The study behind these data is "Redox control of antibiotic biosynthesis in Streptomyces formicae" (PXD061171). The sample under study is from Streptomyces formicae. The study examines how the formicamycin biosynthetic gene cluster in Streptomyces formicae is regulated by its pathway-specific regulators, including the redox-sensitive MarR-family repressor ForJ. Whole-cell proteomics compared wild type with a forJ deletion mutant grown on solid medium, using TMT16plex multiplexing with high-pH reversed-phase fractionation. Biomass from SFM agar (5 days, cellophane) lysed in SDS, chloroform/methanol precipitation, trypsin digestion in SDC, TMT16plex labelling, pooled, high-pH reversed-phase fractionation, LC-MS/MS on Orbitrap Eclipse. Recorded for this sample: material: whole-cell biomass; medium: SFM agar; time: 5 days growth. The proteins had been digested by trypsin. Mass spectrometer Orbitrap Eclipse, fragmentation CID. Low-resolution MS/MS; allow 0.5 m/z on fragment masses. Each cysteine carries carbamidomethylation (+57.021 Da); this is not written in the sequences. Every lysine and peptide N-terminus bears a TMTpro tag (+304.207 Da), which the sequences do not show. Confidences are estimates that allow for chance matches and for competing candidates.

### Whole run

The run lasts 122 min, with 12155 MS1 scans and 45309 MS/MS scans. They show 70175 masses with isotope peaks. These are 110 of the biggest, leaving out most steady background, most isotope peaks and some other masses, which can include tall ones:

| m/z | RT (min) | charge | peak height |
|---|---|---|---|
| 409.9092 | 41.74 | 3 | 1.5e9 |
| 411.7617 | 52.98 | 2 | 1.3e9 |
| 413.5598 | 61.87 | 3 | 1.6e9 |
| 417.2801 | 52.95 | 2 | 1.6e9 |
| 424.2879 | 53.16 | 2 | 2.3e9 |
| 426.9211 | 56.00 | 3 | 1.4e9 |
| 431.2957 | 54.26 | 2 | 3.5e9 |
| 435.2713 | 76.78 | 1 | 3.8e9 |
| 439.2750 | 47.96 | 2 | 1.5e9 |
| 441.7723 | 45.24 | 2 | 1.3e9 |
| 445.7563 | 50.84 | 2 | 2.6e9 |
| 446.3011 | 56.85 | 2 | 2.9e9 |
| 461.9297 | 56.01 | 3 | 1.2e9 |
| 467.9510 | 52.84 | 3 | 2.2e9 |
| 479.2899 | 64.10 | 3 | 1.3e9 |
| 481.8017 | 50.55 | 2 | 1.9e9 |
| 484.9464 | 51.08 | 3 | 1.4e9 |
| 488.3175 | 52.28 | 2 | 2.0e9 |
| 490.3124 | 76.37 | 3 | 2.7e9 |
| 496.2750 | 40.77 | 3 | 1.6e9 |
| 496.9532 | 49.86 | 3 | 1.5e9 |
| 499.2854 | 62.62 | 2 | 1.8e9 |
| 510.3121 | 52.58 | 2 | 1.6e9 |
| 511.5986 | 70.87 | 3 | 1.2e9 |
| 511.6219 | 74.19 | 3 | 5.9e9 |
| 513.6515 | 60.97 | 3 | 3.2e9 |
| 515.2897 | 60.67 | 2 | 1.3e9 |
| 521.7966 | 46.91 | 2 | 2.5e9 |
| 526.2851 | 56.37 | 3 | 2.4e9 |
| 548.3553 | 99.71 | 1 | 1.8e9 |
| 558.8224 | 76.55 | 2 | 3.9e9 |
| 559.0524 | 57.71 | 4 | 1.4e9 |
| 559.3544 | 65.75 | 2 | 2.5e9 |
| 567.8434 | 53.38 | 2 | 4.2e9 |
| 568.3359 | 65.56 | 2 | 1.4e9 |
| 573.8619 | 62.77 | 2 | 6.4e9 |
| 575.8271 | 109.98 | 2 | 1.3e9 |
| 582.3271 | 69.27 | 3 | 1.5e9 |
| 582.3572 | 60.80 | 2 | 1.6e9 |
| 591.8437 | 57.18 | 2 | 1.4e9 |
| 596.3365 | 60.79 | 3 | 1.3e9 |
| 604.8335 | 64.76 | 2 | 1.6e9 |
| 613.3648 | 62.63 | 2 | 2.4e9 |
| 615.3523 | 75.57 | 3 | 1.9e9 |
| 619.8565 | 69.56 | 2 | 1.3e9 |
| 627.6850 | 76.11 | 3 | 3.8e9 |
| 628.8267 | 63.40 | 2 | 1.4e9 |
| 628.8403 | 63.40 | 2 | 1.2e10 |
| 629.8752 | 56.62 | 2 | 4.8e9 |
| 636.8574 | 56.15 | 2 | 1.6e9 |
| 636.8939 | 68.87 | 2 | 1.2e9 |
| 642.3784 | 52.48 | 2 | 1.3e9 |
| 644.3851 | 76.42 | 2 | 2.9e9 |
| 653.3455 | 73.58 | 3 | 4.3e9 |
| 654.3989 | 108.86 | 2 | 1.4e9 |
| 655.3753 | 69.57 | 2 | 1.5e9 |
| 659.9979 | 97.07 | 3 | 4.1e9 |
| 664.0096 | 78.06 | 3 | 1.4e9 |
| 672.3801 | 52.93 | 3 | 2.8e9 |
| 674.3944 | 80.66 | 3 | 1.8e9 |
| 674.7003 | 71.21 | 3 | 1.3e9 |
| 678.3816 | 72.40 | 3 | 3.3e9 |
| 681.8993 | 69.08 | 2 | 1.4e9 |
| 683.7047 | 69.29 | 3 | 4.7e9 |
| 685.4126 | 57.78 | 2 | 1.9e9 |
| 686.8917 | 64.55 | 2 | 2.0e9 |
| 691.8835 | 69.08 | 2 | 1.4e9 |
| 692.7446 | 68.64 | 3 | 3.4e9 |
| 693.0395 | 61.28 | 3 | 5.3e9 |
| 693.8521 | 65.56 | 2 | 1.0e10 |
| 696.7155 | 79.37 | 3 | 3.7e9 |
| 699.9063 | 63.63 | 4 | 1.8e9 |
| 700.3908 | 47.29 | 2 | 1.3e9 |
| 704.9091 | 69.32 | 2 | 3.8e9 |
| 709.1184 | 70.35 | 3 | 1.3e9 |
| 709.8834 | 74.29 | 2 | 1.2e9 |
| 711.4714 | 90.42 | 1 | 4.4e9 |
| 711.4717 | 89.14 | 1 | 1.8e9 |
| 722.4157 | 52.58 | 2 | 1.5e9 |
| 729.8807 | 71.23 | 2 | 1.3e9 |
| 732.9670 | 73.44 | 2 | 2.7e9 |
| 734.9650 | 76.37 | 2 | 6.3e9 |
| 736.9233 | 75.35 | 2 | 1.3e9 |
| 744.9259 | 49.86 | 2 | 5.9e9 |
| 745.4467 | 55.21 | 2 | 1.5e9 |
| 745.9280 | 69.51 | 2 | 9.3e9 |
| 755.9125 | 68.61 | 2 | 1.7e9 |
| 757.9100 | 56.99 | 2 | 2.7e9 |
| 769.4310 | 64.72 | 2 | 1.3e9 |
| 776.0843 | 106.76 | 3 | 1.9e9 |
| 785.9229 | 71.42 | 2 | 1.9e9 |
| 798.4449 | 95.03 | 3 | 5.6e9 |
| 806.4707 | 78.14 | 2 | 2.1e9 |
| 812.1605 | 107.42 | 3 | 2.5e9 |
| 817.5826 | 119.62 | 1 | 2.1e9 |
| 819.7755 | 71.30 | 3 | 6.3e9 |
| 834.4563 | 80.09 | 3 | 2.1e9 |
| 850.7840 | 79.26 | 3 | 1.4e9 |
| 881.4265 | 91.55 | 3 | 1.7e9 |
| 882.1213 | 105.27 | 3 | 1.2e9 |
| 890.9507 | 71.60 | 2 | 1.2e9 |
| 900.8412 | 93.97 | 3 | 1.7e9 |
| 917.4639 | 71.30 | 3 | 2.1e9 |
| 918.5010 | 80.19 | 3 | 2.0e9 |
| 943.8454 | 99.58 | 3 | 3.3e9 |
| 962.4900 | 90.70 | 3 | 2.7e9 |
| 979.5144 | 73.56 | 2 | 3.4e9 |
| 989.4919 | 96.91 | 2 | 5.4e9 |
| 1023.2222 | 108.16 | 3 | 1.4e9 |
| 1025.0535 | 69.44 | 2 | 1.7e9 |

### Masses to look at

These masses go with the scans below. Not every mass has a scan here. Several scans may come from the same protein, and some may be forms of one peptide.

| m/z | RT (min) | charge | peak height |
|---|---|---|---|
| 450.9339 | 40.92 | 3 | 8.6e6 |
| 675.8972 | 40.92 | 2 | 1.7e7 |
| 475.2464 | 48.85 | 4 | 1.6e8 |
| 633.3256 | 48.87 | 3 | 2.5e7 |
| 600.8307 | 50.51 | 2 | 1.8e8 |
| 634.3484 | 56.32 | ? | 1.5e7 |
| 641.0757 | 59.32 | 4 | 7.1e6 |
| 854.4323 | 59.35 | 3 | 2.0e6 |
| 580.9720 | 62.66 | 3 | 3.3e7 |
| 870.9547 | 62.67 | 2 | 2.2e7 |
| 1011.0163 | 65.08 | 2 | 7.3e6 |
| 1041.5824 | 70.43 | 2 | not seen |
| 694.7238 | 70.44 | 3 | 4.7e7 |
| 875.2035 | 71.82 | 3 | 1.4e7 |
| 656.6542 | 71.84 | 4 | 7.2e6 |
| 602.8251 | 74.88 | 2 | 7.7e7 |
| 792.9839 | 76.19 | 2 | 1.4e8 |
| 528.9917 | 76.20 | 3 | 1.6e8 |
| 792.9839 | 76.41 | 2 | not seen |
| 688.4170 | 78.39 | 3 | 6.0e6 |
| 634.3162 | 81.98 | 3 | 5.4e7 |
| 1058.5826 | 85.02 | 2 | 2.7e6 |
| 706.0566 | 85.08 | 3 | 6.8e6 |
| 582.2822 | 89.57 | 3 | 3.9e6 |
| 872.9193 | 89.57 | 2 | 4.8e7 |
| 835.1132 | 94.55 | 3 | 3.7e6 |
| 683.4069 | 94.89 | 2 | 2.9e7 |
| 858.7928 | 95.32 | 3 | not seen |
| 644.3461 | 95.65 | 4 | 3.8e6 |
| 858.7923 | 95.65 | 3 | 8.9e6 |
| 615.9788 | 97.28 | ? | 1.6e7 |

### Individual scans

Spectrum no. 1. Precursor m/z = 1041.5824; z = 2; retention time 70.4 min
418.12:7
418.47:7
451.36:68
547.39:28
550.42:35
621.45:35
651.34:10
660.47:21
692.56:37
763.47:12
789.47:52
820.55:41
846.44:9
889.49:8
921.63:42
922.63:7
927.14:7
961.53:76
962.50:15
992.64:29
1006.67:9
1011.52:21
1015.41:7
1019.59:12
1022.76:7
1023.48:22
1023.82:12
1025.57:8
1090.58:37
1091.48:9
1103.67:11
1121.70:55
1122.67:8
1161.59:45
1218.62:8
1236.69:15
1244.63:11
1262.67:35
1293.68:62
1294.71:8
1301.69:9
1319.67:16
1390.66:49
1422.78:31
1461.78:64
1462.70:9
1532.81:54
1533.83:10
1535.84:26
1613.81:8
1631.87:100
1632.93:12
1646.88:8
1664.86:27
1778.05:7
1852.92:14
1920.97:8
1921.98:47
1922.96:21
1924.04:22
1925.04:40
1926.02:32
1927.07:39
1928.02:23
Match: LELEGDEATGAAAVK
Estimated confidence: secure, 99%
Ion assignments: 418.47 [b1]; 451.36 [y1]; 547.39 [b2]; 550.42 [y2]; 621.45 [y3]; 660.47 [b3]; 692.56 [y4]; 763.47 [y5]; 789.47 [b4]; 820.55 [y6]; 846.44 [b5]; 921.63 [y7]; 922.63 [y7 13C]; 961.53 [b6]; 962.50 [b6 13C]; 992.64 [y8]; 1090.58 [b7]; 1091.48 [b7 13C]; 1103.67 [y9-H2O]; 1121.70 [y9]; 1122.67 [y9 13C]; 1161.59 [b8]; 1218.62 [y10-H2O]; 1236.69 [y10]; 1244.63 [b9-H2O]; 1262.67 [b9]; 1293.68 [y11]; 1294.71 [y11 13C]; 1301.69 [b10-H2O]; 1319.67 [b10]; 1390.66 [b11]; 1422.78 [y12]; 1461.78 [b12]; 1462.70 [b12 13C]; 1532.81 [b13]; 1533.83 [b13 13C]; 1535.84 [y13]; 1613.81 [b14-H2O]; 1631.87 [b14]; 1632.93 [b14 13C]; 1646.88 [y14-H2O]; 1664.86 [y14]

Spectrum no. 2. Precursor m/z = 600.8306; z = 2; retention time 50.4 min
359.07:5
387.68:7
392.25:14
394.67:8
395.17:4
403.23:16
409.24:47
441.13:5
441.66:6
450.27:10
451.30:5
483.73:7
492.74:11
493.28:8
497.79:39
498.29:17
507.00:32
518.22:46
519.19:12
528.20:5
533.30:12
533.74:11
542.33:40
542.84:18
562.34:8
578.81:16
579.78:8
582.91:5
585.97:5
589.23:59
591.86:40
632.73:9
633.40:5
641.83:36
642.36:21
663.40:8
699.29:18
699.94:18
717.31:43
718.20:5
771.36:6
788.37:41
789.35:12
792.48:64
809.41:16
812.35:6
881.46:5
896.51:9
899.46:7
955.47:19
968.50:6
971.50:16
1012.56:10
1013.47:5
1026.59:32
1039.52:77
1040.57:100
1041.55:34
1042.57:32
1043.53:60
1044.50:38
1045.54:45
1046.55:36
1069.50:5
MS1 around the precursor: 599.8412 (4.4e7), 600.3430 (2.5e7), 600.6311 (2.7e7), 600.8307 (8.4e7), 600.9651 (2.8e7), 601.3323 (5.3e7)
Match: SGLTEYAR
Estimated confidence: probable, 90%
Ion assignments: 392.25 [b1]; 409.24 [y3]; 562.34 [b3]; 591.86 [p-H2O++]; 663.40 [b4]; 792.48 [b5]; 809.41 [y7]; 955.47 [b6]; 1026.59 [b7]

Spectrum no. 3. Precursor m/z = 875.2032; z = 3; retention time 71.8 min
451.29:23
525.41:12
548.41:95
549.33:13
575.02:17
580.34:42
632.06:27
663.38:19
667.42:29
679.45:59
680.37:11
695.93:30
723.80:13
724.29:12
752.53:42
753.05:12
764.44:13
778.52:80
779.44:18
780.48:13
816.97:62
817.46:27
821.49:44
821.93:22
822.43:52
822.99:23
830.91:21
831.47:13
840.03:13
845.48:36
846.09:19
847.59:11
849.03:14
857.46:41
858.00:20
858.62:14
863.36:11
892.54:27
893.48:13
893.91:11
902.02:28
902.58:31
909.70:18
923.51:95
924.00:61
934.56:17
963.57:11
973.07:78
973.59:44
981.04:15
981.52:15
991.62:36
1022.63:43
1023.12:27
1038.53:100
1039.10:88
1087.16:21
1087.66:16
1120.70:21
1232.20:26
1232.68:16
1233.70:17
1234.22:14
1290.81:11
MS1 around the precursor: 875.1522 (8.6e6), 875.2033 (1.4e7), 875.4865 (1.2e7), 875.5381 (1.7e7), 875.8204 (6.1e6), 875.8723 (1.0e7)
Match: KQIAVNAGLEGGVVVEK
Estimated confidence: secure, 99%
Ion assignments: 451.29 [y1]; 525.41 [b4++]; 575.02 [b5++]; 580.34 [y2]; 632.06 [b6++]; 667.42 [b7++]; 679.45 [y3]; 680.37 [y3 13C]; 695.93 [b8++]; 752.53 [b9++]; 778.52 [y4]; 779.44 [y4 13C]; 816.97 [b10++]; 845.48 [b11++]; 847.59 [b2-H2O]; 923.51 [b13++]; 934.56 [y6]; 973.07 [b14++]; 991.62 [y7]; 1022.63 [b15++]; 1087.16 [b16++]; 1120.70 [y8]; 1233.70 [y9]; 1290.81 [y10]

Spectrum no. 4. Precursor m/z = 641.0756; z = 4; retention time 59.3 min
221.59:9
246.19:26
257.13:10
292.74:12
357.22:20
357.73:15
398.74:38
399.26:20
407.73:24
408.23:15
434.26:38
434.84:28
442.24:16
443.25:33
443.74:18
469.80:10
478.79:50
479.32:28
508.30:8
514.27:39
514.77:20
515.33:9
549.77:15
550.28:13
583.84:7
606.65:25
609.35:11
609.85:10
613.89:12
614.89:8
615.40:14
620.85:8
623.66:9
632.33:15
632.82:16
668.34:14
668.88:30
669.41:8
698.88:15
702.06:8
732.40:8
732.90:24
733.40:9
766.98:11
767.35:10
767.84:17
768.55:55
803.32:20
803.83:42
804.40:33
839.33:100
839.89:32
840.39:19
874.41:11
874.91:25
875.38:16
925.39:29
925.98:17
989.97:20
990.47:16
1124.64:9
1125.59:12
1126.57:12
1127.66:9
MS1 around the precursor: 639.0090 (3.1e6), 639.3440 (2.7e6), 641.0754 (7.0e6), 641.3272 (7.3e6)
Match: HAAETAAAAQGLSDRPWYDAR
Estimated confidence: secure, 99%
Ion assignments: 221.59 [b1++]; 246.19 [y2]; 257.13 [b2++]; 292.74 [b3++]; 357.22 [b4++]; 407.73 [b5++]; 442.24 [b1]; 443.25 [b6++]; 478.79 [b7++]; 514.27 [b8++]; 549.77 [b9++]; 613.89 [b10++]; 668.34 [y11++]; 698.88 [b12++]; 732.40 [y12++]; 733.40 [b13-H2O++]; 767.84 [y13++]; 803.83 [y14++]; 839.33 [y15++]; 874.91 [y16++]; 925.39 [y17++]; 989.97 [y18++]

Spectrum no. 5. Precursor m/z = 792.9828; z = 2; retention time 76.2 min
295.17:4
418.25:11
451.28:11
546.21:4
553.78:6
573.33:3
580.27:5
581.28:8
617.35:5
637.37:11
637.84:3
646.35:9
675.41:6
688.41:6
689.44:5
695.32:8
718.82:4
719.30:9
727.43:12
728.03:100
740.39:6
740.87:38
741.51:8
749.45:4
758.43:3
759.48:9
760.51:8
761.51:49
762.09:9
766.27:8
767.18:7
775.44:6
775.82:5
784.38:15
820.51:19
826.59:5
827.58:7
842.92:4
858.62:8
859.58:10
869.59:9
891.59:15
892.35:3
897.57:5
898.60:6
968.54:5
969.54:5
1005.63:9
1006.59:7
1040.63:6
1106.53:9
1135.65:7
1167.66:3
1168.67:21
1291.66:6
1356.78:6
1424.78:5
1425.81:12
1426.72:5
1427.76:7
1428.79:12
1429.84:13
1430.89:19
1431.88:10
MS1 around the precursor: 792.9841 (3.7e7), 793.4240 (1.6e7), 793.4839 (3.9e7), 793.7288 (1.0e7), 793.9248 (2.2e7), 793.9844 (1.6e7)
Match: IQAAAVFEK
Estimated confidence: probable, 90%
Ion assignments: 418.25 [b1]; 451.28 [y1]; 546.21 [b2]; 580.27 [y2]; 617.35 [b3]; 688.41 [b4]; 727.43 [y3]; 741.51 [b5-H2O]; 759.48 [b5]; 826.59 [y4]; 858.62 [b6]; 897.57 [y5]; 968.54 [y6]; 1005.63 [b7]; 1006.59 [b7 13C]; 1167.66 [y8]

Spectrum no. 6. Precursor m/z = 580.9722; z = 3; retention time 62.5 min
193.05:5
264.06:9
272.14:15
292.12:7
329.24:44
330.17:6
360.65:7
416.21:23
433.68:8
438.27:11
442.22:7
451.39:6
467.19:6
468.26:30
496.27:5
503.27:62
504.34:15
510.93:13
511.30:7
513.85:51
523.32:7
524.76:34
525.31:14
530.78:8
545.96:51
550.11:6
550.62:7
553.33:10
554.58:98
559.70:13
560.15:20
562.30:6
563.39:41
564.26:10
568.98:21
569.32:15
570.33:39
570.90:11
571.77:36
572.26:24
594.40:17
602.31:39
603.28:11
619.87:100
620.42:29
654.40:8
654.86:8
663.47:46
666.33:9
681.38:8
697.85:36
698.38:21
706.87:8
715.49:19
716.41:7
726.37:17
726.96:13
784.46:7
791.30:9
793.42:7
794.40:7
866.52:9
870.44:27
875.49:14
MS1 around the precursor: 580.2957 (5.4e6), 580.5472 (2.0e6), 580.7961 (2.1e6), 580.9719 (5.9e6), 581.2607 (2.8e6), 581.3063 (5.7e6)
Match: FAASGQCLVSSGPR
Estimated confidence: secure, 99%
Ion assignments: 272.14 [y2]; 329.24 [y3]; 416.21 [y4]; 438.27 [y8++]; 503.27 [y5]; 504.34 [y5 13C]; 513.85 [b7++]; 523.32 [b2]; 530.78 [y10++]; 570.33 [b8++]; 594.40 [b3]; 602.31 [y6]; 603.28 [y6 13C]; 619.87 [b9++]; 654.40 [b10-H2O++]; 663.47 [b10++]; 681.38 [b4]; 697.85 [b11-H2O++]; 706.87 [b11++]; 715.49 [y7]; 716.41 [y7 13C]; 726.37 [b12-H2O++]; 866.52 [b6]; 875.49 [y8]

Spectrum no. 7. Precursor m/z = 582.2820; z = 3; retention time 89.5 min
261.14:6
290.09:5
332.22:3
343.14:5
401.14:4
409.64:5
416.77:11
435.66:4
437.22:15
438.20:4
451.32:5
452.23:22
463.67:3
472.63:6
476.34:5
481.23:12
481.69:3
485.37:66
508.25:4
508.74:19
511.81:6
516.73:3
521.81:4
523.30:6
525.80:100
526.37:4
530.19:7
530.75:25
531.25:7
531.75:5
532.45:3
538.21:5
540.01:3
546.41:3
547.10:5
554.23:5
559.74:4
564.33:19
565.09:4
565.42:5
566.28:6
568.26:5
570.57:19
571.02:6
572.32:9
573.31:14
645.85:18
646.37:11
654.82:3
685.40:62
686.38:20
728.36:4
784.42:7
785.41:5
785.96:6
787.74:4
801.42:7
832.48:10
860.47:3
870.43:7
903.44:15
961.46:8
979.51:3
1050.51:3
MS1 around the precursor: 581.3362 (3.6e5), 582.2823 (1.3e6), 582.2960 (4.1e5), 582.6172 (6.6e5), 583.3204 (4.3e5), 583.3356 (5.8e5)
Match: AFYDCVTFFDR
Estimated confidence: secure, 99%
Ion assignments: 290.09 [y2]; 343.14 [y5++]; 437.22 [y3]; 438.20 [y3 13C]; 481.23 [b5++]; 523.30 [b2]; 566.28 [y4-H2O]; 572.32 [b7-H2O++]; 645.85 [b8-H2O++]; 654.82 [b8++]; 685.40 [y10++ or y5]; 728.36 [b9++]; 784.42 [y6]; 785.96 [b10++]; 801.42 [b4]; 961.46 [b5]

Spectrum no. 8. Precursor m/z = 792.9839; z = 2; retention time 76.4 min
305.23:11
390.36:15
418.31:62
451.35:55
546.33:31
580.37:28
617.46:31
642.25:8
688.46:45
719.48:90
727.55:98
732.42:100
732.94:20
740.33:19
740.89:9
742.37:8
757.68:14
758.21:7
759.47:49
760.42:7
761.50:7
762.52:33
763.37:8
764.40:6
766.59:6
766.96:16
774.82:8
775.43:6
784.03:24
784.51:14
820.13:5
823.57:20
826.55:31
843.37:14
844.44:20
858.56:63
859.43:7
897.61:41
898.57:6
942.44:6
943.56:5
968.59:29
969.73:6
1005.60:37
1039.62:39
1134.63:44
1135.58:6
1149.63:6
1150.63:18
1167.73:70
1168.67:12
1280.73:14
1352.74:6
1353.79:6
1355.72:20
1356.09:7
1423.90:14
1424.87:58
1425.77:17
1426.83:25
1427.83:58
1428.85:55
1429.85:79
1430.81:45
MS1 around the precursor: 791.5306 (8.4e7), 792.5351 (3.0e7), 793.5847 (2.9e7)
The same precursor as scan 5 and at about the same time. Shared peaks include that scan's b7, y1, y2, y3, y4, y5, y6 and y8.
Match: IQAAAVFEK
Estimated confidence: secure, 99%
Ion assignments: 390.36 [a1]; 418.31 [b1]; 451.35 [y1]; 546.33 [b2]; 580.37 [y2]; 617.46 [b3]; 688.46 [b4]; 727.55 [y3]; 742.37 [b5-NH3]; 759.47 [b5]; 760.42 [b5 13C]; 784.03 [p-H2O++]; 826.55 [y4]; 858.56 [b6]; 859.43 [b6 13C]; 897.61 [y5]; 898.57 [y5 13C]; 968.59 [y6]; 969.73 [y6 13C]; 1005.60 [b7]; 1039.62 [y7]; 1134.63 [b8]; 1135.58 [b8 13C]; 1149.63 [y8-H2O]; 1150.63 [y8-NH3]; 1167.73 [y8]; 1168.67 [y8 13C]

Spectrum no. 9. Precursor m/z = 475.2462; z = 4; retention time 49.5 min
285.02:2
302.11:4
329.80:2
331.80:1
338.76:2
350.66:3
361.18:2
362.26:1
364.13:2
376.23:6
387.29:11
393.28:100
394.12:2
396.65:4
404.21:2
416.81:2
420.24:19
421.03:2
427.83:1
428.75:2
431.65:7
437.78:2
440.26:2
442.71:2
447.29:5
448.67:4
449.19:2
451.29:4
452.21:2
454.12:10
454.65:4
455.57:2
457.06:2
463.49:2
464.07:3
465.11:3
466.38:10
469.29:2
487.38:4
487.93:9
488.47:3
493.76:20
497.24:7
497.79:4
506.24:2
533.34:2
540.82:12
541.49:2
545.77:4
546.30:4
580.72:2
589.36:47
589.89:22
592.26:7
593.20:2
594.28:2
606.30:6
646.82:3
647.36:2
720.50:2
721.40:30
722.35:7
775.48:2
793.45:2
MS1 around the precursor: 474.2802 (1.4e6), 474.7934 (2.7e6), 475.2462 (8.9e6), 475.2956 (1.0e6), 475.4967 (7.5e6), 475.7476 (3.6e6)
Match: DWDPSHRPPPAYR
Estimated confidence: secure, 99%
Ion assignments: 350.66 [y6++]; 393.28 [y10+++]; 420.24 [b1]; 493.76 [y12+++]; 540.82 [y9++]; 589.36 [y10++]; 606.30 [b2]; 646.82 [y11++]; 721.40 [b3]; 722.35 [b3 13C]

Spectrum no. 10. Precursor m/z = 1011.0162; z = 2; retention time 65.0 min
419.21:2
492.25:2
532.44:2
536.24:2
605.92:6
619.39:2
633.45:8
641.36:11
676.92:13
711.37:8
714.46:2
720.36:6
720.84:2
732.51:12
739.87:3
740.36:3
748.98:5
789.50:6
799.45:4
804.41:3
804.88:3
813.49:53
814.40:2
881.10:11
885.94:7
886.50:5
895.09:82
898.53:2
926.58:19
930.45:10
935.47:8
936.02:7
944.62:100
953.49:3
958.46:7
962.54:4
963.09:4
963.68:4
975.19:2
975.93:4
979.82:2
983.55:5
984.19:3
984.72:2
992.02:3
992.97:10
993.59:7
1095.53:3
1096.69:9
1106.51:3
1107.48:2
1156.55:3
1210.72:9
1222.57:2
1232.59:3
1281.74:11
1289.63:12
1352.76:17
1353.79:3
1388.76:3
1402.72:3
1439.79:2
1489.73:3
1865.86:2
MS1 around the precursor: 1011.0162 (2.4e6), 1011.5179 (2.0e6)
Match: NLTVGHGLNAASGEYVD
Estimated confidence: secure, 99%
Ion assignments: 419.21 [b1]; 532.44 [b2]; 633.45 [b3]; 641.36 [b10++]; 676.92 [b11++]; 714.46 [b4-H2O]; 732.51 [b4]; 740.36 [y7]; 789.50 [b5]; 813.49 [b14++]; 895.09 [b15++]; 898.53 [a6]; 926.58 [b6]; 944.62 [b16++]; 983.55 [b7]; 1095.53 [y11]; 1096.69 [b8]; 1210.72 [b9]; 1232.59 [y12]; 1281.74 [b10]; 1289.63 [y13]; 1352.76 [b11]; 1353.79 [b11 13C]; 1388.76 [y14]; 1439.79 [b12]; 1489.73 [y15]

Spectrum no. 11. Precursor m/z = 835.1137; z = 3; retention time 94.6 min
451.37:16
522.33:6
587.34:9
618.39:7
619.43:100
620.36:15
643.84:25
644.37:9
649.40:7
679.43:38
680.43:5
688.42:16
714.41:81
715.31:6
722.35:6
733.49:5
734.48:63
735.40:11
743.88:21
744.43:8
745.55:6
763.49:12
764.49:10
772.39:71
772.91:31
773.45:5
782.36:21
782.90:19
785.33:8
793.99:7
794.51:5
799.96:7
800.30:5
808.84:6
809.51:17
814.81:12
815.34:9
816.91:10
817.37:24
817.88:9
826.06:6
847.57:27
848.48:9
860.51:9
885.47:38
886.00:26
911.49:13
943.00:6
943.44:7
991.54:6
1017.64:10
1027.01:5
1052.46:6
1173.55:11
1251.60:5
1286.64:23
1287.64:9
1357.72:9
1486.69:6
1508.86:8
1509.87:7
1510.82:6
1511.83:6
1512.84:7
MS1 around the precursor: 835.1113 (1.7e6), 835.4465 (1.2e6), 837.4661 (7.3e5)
Match: ASGEYVDM(ox)IAEGILDPAK
Estimated confidence: secure, 99%
Ion assignments: 451.37 [y1]; 522.33 [y2]; 587.34 [b8++]; 619.43 [y3]; 620.36 [y3 13C]; 643.84 [b9++]; 649.40 [b4]; 679.43 [b10++]; 734.48 [y4]; 735.40 [y4 13C]; 743.88 [b11++]; 763.49 [b12-H2O++]; 772.39 [b12++]; 794.51 [b5-H2O]; 847.57 [y5]; 848.48 [y5 13C]; 885.47 [b14++]; 911.49 [b6]; 943.00 [b15++]; 991.54 [b16++]; 1017.64 [y7]; 1027.01 [b17++]; 1173.55 [b8]; 1286.64 [b9]; 1287.64 [b9 13C]; 1357.72 [b10]; 1486.69 [b11]

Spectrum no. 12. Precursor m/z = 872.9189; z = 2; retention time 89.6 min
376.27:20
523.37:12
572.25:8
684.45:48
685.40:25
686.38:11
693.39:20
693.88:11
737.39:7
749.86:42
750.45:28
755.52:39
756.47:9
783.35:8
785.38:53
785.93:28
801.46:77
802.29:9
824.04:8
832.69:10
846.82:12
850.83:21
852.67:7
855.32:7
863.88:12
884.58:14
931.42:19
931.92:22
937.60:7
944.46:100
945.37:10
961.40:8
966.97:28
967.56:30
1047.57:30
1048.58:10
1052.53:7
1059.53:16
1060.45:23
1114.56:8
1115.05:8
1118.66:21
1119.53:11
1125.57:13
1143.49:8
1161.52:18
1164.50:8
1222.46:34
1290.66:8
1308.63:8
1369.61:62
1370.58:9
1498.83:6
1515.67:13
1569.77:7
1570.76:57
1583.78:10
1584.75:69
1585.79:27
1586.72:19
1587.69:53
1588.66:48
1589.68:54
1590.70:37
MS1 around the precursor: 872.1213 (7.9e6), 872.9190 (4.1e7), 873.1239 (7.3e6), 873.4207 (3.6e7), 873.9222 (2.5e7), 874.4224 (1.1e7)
Same neutral mass as scan 7, in a different charge state and at about the same time. Recurring here: that scan's b2, b4 and b5.
Match: AFYDCVTFFDR
Estimated confidence: secure, 99%
Ion assignments: 376.27 [b1]; 523.37 [b2]; 685.40 [y5]; 686.38 [b3]; 783.35 [b4-H2O]; 801.46 [b4]; 802.29 [b4 13C]; 863.88 [p-H2O++]; 944.46 [y7]; 945.37 [y7 13C]; 961.40 [b5]; 1059.53 [y8]; 1060.45 [b6]; 1143.49 [b7-H2O]; 1161.52 [b7]; 1222.46 [y9]; 1290.66 [b8-H2O]; 1308.63 [b8]; 1369.61 [y10]; 1370.58 [y10 13C]; 1570.76 [b10]

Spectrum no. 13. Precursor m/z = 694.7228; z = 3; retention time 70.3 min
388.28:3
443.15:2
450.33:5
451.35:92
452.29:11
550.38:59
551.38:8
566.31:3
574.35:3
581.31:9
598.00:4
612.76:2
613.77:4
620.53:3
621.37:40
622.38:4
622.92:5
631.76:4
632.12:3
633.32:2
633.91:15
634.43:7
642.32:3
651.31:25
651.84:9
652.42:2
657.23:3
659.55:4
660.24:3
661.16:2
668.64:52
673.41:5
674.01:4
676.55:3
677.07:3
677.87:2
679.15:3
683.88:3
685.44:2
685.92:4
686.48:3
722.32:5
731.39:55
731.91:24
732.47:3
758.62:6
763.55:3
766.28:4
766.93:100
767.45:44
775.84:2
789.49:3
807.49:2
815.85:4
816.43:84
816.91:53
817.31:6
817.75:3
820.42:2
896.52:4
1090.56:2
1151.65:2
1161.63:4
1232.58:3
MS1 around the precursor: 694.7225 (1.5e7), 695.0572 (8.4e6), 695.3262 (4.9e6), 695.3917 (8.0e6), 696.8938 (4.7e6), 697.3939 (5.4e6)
Same neutral mass as scan 1, in a different charge state and at about the same time. Recurring here: that scan's b4, b7, b8, y1, y2, y3, y5 and y6.
Match: LELEGDEATGAAAVK
Estimated confidence: secure, 99%
Ion assignments: 451.35 [y1]; 452.29 [y1 13C]; 550.38 [y2]; 551.38 [y2 13C]; 581.31 [b8++]; 621.37 [y3]; 622.38 [y3 13C]; 651.31 [b10-H2O++]; 731.39 [b12++]; 763.55 [y5]; 766.93 [b13++]; 789.49 [b4]; 816.43 [b14++]; 820.42 [y6]; 1090.56 [b7]; 1161.63 [b8]

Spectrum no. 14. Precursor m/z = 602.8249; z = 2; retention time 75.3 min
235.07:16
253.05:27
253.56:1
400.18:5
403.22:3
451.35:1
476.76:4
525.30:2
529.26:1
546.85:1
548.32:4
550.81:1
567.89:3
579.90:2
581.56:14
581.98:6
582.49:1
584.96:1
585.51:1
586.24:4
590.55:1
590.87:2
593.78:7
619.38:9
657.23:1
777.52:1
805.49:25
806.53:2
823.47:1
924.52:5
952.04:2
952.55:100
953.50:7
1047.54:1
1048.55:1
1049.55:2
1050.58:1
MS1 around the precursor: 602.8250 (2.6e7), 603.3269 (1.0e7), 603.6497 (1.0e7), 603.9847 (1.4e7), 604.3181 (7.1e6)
Match: SGVAWFPH
Estimated confidence: secure, 99%
Ion assignments: 235.07 [y2-H2O]; 253.05 [y2]; 400.18 [y3]; 548.32 [b3]; 586.24 [y4]; 593.78 [p-H2O++]; 619.38 [b4]; 805.49 [b5]; 806.53 [b5 13C]; 924.52 [a6]; 952.55 [b6]; 953.50 [b6 13C]; 1049.55 [b7]; 1050.58 [b7 13C]

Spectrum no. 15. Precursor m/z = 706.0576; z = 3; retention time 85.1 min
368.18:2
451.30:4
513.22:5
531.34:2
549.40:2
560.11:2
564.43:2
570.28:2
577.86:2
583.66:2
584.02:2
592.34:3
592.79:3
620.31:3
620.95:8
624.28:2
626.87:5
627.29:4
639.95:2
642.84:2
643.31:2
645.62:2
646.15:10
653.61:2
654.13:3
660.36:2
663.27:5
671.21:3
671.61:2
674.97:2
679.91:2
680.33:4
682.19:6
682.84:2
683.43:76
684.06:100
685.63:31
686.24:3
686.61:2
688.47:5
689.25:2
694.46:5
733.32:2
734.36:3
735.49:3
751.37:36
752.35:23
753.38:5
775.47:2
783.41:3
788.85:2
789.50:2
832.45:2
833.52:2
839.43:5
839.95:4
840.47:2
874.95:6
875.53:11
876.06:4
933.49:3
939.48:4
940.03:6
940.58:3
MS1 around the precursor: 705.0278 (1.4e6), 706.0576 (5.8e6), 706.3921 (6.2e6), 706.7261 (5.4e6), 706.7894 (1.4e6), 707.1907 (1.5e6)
Match: LIDWTKPNTAEGY
Estimated confidence: secure, 99%
Ion assignments: 646.15 [b3]; 683.43 [b6++]; 751.37 [y7]; 752.35 [y7 13C]; 832.45 [b4]; 933.49 [b5]

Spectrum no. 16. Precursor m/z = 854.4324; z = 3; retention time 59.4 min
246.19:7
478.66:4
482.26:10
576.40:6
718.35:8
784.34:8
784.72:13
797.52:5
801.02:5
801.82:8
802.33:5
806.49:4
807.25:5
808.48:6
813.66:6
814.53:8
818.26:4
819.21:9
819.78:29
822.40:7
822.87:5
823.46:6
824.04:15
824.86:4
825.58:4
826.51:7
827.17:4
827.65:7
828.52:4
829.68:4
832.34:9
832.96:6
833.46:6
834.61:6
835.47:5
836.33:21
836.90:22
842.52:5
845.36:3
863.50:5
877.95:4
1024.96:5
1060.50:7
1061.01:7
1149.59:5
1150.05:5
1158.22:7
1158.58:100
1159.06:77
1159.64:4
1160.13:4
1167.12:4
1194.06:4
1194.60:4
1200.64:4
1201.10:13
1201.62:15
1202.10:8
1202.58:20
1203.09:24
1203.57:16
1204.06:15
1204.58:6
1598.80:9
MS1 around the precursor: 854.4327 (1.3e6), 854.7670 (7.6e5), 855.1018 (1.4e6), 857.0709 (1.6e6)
Match: HAAETAAAAQGLSDRPWYDAR
Estimated confidence: probable, 90%
Ion assignments: 246.19 [y2]; 482.26 [y7++]; 807.25 [y6]; 814.53 [b5]; 877.95 [b15++]; 1024.96 [y19++]; 1158.58 [b19++]; 1194.06 [b20++]; 1598.80 [b14]

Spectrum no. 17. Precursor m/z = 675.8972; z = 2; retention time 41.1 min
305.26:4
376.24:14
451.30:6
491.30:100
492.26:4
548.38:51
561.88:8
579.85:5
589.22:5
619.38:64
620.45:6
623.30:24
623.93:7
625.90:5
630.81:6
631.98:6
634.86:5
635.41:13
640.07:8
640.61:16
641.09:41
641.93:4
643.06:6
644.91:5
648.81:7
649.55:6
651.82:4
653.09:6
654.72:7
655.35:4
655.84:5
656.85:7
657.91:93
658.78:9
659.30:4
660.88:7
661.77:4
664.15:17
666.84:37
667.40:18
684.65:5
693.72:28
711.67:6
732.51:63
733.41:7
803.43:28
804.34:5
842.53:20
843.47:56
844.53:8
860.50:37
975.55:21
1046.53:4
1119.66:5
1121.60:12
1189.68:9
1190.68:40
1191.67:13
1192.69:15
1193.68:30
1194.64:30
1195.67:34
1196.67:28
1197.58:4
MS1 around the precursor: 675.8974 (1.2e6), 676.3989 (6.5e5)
Match: ADQPSPK
Estimated confidence: secure, 99%
Ion assignments: 376.24 [b1]; 451.30 [y1]; 491.30 [b2]; 492.26 [b2 13C]; 548.38 [y2]; 619.38 [b3]; 620.45 [b3 13C]; 635.41 [y3]; 666.84 [p-H2O++]; 732.51 [y4]; 733.41 [y4 13C]; 803.43 [b5]; 804.34 [b5 13C]; 842.53 [y5-H2O]; 843.47 [y5-NH3]; 844.53 [y5-NH3 13C]; 860.50 [y5]; 975.55 [y6]

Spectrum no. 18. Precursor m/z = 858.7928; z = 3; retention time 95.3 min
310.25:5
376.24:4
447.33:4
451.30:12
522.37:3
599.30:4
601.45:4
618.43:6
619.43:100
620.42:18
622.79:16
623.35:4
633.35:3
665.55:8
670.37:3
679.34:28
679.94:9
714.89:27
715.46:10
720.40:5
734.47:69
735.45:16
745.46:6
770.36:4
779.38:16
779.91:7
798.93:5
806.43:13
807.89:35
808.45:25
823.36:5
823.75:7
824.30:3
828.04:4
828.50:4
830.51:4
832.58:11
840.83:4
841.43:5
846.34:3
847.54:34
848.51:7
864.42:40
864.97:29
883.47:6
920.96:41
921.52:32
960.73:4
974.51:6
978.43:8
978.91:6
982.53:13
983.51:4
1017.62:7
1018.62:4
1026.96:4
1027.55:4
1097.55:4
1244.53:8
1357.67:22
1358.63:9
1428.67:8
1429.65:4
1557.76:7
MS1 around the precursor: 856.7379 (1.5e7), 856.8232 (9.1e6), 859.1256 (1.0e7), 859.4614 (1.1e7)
Compared with scan 11, the neutral mass is about 71.04 Da heavier. Shared peaks include scan 11's y1, y2, y3, y4, y5 and y7. Moved by the same mass, divided by the ion's charge: scan 11's b4 to 720.40 (b5 here), b6 to 982.53 (b7 here), b8 to 1244.53 (b9 here), b8++ to 622.79 (b9++ here), b9 to 1357.67 (b10 here).
Match: AASGEYVDM(ox)IAEGILDPAK
Estimated confidence: secure, 99%
Ion assignments: 310.25 [y3++]; 376.24 [b1]; 447.33 [b2]; 451.30 [y1]; 522.37 [y2]; 601.45 [y3-H2O]; 619.43 [y3]; 620.42 [y3 13C]; 622.79 [b9++]; 670.37 [b10-H2O++]; 679.34 [b10++]; 714.89 [b11++]; 720.40 [b5]; 734.47 [y4]; 735.45 [y4 13C]; 770.36 [b12-H2O++]; 779.38 [b12++]; 798.93 [b13-H2O++]; 807.89 [b13++]; 830.51 [y5-NH3]; 847.54 [y5]; 848.51 [y5 13C]; 864.42 [b14++]; 883.47 [b6]; 920.96 [b15++]; 960.73 [y6]; 978.43 [b16++]; 982.53 [b7]; 1017.62 [y7]; 1018.62 [y7 13C]; 1026.96 [b17++]; 1097.55 [b8]; 1244.53 [b9]; 1357.67 [b10]; 1358.63 [b10 13C]; 1428.67 [b11]; 1429.65 [b11 13C]; 1557.76 [b12]

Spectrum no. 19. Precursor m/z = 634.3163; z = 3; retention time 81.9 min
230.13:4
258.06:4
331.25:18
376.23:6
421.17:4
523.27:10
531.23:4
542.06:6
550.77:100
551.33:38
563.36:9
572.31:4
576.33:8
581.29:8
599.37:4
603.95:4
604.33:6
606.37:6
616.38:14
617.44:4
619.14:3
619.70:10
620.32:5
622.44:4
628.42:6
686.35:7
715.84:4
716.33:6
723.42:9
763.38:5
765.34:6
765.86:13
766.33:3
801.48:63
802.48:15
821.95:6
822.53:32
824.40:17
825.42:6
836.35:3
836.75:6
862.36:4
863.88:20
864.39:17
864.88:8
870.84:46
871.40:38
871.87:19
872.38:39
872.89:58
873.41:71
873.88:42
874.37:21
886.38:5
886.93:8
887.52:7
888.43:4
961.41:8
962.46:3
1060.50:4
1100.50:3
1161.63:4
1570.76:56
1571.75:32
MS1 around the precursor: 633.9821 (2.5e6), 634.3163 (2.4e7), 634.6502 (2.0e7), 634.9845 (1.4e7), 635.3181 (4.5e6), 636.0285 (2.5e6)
Compared with scan 7, the neutral mass is about 156.10 Da heavier. Shared peaks include that scan's b2, b4 and b5. Moved by the same mass, divided by the ion's charge: that scan's b10++ to 863.88 (b11++ here), y5++ to 421.17 (y6++ here).
Match: AFYDCVTFFDRR
Estimated confidence: secure, 99%
Ion assignments: 331.25 [y2]; 376.23 [b1]; 421.17 [y6++]; 523.27 [b2]; 550.77 [y8++]; 572.31 [b7-H2O++]; 576.33 [y4-NH3]; 581.29 [b7++]; 599.37 [y9-H2O++]; 628.42 [p-H2O+++]; 686.35 [b3]; 723.42 [y5-NH3]; 763.38 [y11++]; 801.48 [b4]; 802.48 [b4 13C]; 824.40 [y6-NH3]; 825.42 [y6-NH3 13C]; 863.88 [b11++]; 961.41 [b5]; 962.46 [b5 13C]; 1060.50 [b6]; 1100.50 [y8]; 1161.63 [b7]; 1570.76 [b10]; 1571.75 [b10 13C]

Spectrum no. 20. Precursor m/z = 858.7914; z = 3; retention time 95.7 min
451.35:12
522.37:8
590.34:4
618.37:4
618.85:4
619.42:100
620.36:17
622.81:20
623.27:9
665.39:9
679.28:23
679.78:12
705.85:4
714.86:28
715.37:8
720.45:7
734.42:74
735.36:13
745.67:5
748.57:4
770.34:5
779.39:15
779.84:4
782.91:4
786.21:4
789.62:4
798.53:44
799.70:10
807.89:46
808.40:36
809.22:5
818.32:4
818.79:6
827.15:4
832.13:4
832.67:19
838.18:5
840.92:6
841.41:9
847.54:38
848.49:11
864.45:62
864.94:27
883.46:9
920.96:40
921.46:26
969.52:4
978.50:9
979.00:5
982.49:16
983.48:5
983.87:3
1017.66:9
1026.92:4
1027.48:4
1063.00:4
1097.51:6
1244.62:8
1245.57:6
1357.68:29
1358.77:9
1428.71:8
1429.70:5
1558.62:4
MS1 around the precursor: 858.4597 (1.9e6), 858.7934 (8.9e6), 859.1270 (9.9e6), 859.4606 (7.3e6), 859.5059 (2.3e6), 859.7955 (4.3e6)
Same precursor as scan 18 and at about the same time. Recurring here: that scan's b16++, b17++, y1, y2, y3, y4, y5 and y7.
Match: AASGEYVDM(ox)IAEGILDPAK
Estimated confidence: secure, 99%
Ion assignments: 451.35 [y1]; 522.37 [y2]; 619.42 [y3]; 620.36 [y3 13C]; 622.81 [b9++]; 679.28 [b10++]; 705.85 [b11-H2O++]; 714.86 [b11++]; 720.45 [b5]; 734.42 [y4]; 735.36 [y4 13C]; 770.34 [b12-H2O++]; 779.39 [b12++]; 807.89 [b13++]; 847.54 [y5]; 848.49 [y5 13C]; 864.45 [b14++]; 883.46 [b6]; 920.96 [b15++]; 969.52 [b16-H2O++]; 978.50 [b16++]; 982.49 [b7]; 1017.66 [y7]; 1026.92 [b17++]; 1097.51 [b8]; 1244.62 [b9]; 1245.57 [b9 13C]; 1357.68 [b10]; 1358.77 [b10 13C]; 1428.71 [b11]; 1429.70 [b11 13C]

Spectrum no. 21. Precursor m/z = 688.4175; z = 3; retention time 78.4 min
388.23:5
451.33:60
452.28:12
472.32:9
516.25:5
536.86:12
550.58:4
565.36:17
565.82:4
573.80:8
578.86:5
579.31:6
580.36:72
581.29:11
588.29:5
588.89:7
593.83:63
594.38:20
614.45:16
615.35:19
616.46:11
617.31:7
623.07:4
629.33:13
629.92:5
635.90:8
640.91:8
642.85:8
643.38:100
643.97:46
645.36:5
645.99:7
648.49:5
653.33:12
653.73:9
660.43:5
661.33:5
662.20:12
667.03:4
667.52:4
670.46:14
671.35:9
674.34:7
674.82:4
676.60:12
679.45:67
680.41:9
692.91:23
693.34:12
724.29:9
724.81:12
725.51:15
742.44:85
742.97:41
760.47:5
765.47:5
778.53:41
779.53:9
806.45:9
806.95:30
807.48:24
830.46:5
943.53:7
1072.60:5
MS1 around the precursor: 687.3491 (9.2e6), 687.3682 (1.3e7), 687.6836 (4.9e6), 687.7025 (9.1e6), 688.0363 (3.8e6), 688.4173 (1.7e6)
Compared with scan 3, this peptide measures about 560.36 Da lighter. Recurring here: that scan's y1, y2, y3 and y4. Shifted by that mass, divided by the ion's charge: that scan's b9++ to 472.32 (b7++ here), b10++ to 536.86 (b8++ here), b11++ to 565.36 (b9++ here), b13++ to 643.38 (b11++ here), b14++ to 692.91 (b12++ here).
Match: IAVNAGLEGGVVVEK
Estimated confidence: secure, 99%
Ion assignments: 451.33 [y1]; 452.28 [y1 13C]; 472.32 [b7++]; 536.86 [b8++]; 565.36 [b9++]; 580.36 [y2]; 581.29 [y2 13C]; 588.29 [b3]; 593.83 [b10++]; 643.38 [b11++]; 645.99 [y10++]; 679.45 [y3]; 680.41 [y3 13C]; 692.91 [b12++]; 742.44 [b13++]; 760.47 [y4-H2O]; 778.53 [y4]; 779.53 [y4 13C]; 806.95 [b14++]; 830.46 [b6]; 943.53 [b7]; 1072.60 [b8]

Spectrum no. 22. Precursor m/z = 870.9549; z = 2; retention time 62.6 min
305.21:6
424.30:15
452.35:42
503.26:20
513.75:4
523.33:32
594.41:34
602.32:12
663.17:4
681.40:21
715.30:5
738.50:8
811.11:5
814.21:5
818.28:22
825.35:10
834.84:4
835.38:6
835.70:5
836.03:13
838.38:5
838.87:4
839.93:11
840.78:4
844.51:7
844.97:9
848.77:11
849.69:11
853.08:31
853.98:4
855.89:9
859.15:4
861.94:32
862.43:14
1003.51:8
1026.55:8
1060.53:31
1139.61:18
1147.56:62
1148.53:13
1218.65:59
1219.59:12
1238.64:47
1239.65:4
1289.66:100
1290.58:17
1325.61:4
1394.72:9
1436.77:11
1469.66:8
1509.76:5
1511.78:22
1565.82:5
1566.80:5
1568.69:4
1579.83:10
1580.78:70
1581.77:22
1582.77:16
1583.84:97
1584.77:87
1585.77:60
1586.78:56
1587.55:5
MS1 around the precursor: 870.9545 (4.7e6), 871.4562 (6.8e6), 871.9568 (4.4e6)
Same neutral mass as scan 6, at another charge and at about the same time. Recurring here: that scan's b2, b3, b4, y5, y6 and y7.
Match: FAASGQCLVSSGPR
Estimated confidence: secure, 99%
Ion assignments: 424.30 [a1]; 452.35 [b1]; 503.26 [y5]; 523.33 [b2]; 594.41 [b3]; 602.32 [y6]; 681.40 [b4]; 715.30 [y7]; 738.50 [b5]; 838.38 [a6]; 861.94 [p-H2O++]; 1003.51 [y9]; 1026.55 [b7]; 1060.53 [y10]; 1139.61 [b8]; 1147.56 [y11]; 1148.53 [y11 13C]; 1218.65 [y12]; 1219.59 [y12 13C]; 1238.64 [b9]; 1239.65 [b9 13C]; 1289.66 [y13]; 1290.58 [y13 13C]; 1325.61 [b10]; 1394.72 [b11-H2O]; 1469.66 [b12]; 1566.80 [b13]

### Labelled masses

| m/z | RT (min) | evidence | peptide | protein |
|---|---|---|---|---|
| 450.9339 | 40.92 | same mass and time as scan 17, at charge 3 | ADQPSPK | Putative oxidoreductase (Putative secreted protein) (A0A291QJV4) |
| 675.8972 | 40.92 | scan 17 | ADQPSPK | Putative oxidoreductase (Putative secreted protein) (A0A291QJV4) |
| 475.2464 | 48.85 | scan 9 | DWDPSHRPPPAYR | Putative oxidoreductase (Putative secreted protein) (A0A291QJV4) |
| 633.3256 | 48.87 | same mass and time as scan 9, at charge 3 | DWDPSHRPPPAYR | Putative oxidoreductase (Putative secreted protein) (A0A291QJV4) |
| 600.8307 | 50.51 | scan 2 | SGLTEYAR | Beta-lactamase-related domain-containing protein (A0A291Q2D5) |
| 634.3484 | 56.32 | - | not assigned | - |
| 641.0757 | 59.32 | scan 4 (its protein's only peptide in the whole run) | HAAETAAAAQGLSDRPWYDAR | Cys-tRNA(Pro) deacylase YbaK (A0A291Q5B6) (rests on one peptide) |
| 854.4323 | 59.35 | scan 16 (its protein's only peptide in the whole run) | HAAETAAAAQGLSDRPWYDAR | Cys-tRNA(Pro) deacylase YbaK (A0A291Q5B6) (rests on one peptide) |
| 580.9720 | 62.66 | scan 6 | FAASGQCLVSSGPR | Putative oxidoreductase (Putative secreted protein) (A0A291QJV4) |
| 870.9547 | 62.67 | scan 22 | FAASGQCLVSSGPR | Putative oxidoreductase (Putative secreted protein) (A0A291QJV4) |
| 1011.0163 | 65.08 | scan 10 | NLTVGHGLNAASGEYVD | groEL |
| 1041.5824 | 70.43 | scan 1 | LELEGDEATGAAAVK | groEL |
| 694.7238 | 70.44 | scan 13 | LELEGDEATGAAAVK | groEL |
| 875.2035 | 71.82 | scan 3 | KQIAVNAGLEGGVVVEK | groEL |
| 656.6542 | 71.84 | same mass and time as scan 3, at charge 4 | KQIAVNAGLEGGVVVEK | groEL |
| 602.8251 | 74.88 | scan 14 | SGVAWFPH | Putative oxidoreductase (Putative secreted protein) (A0A291QJV4) |
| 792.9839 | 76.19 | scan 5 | IQAAAVFEK | groEL |
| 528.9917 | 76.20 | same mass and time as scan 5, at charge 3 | IQAAAVFEK | groEL |
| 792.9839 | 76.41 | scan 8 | IQAAAVFEK | groEL |
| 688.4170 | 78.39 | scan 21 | IAVNAGLEGGVVVEK | groEL |
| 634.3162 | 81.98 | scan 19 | AFYDCVTFFDRR | Putative oxidoreductase (Putative secreted protein) (A0A291QJV4) |
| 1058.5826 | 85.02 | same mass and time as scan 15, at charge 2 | LIDWTKPNTAEGY | Beta-lactamase-related domain-containing protein (A0A291Q2D5) |
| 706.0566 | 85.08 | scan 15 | LIDWTKPNTAEGY | Beta-lactamase-related domain-containing protein (A0A291Q2D5) |
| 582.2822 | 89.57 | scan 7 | AFYDCVTFFDR | Putative oxidoreductase (Putative secreted protein) (A0A291QJV4) |
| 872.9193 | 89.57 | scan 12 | AFYDCVTFFDR | Putative oxidoreductase (Putative secreted protein) (A0A291QJV4) |
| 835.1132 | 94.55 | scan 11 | ASGEYVDM(ox)IAEGILDPAK | groEL |
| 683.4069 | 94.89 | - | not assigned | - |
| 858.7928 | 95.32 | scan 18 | AASGEYVDM(ox)IAEGILDPAK | groEL |
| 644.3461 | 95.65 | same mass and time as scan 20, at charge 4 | AASGEYVDM(ox)IAEGILDPAK | groEL |
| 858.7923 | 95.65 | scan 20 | AASGEYVDM(ox)IAEGILDPAK | groEL |
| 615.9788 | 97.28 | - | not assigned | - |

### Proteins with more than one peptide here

- Scans 1, 3, 5, 8, 10, 11, 13, 18, 20 and 21: 7 peptides of Chaperonin GroEL (groEL, A0A291QB28). These scans cover residues 418-441, 449-465 and 468-495 of its 541 residues.
- Scans 2 and 15: 2 peptides of Beta-lactamase-related domain-containing protein (KY5_0637, A0A291Q2D5). These scans cover residues 140-160 of its 377 residues.
- Scans 6, 7, 9, 12, 14, 17, 19 and 22: 6 peptides of Putative oxidoreductase (Putative secreted protein) (KY5_7082, A0A291QJV4). These scans cover residues 151-162, 205-218, 278-284 and 295-315 of its 372 residues.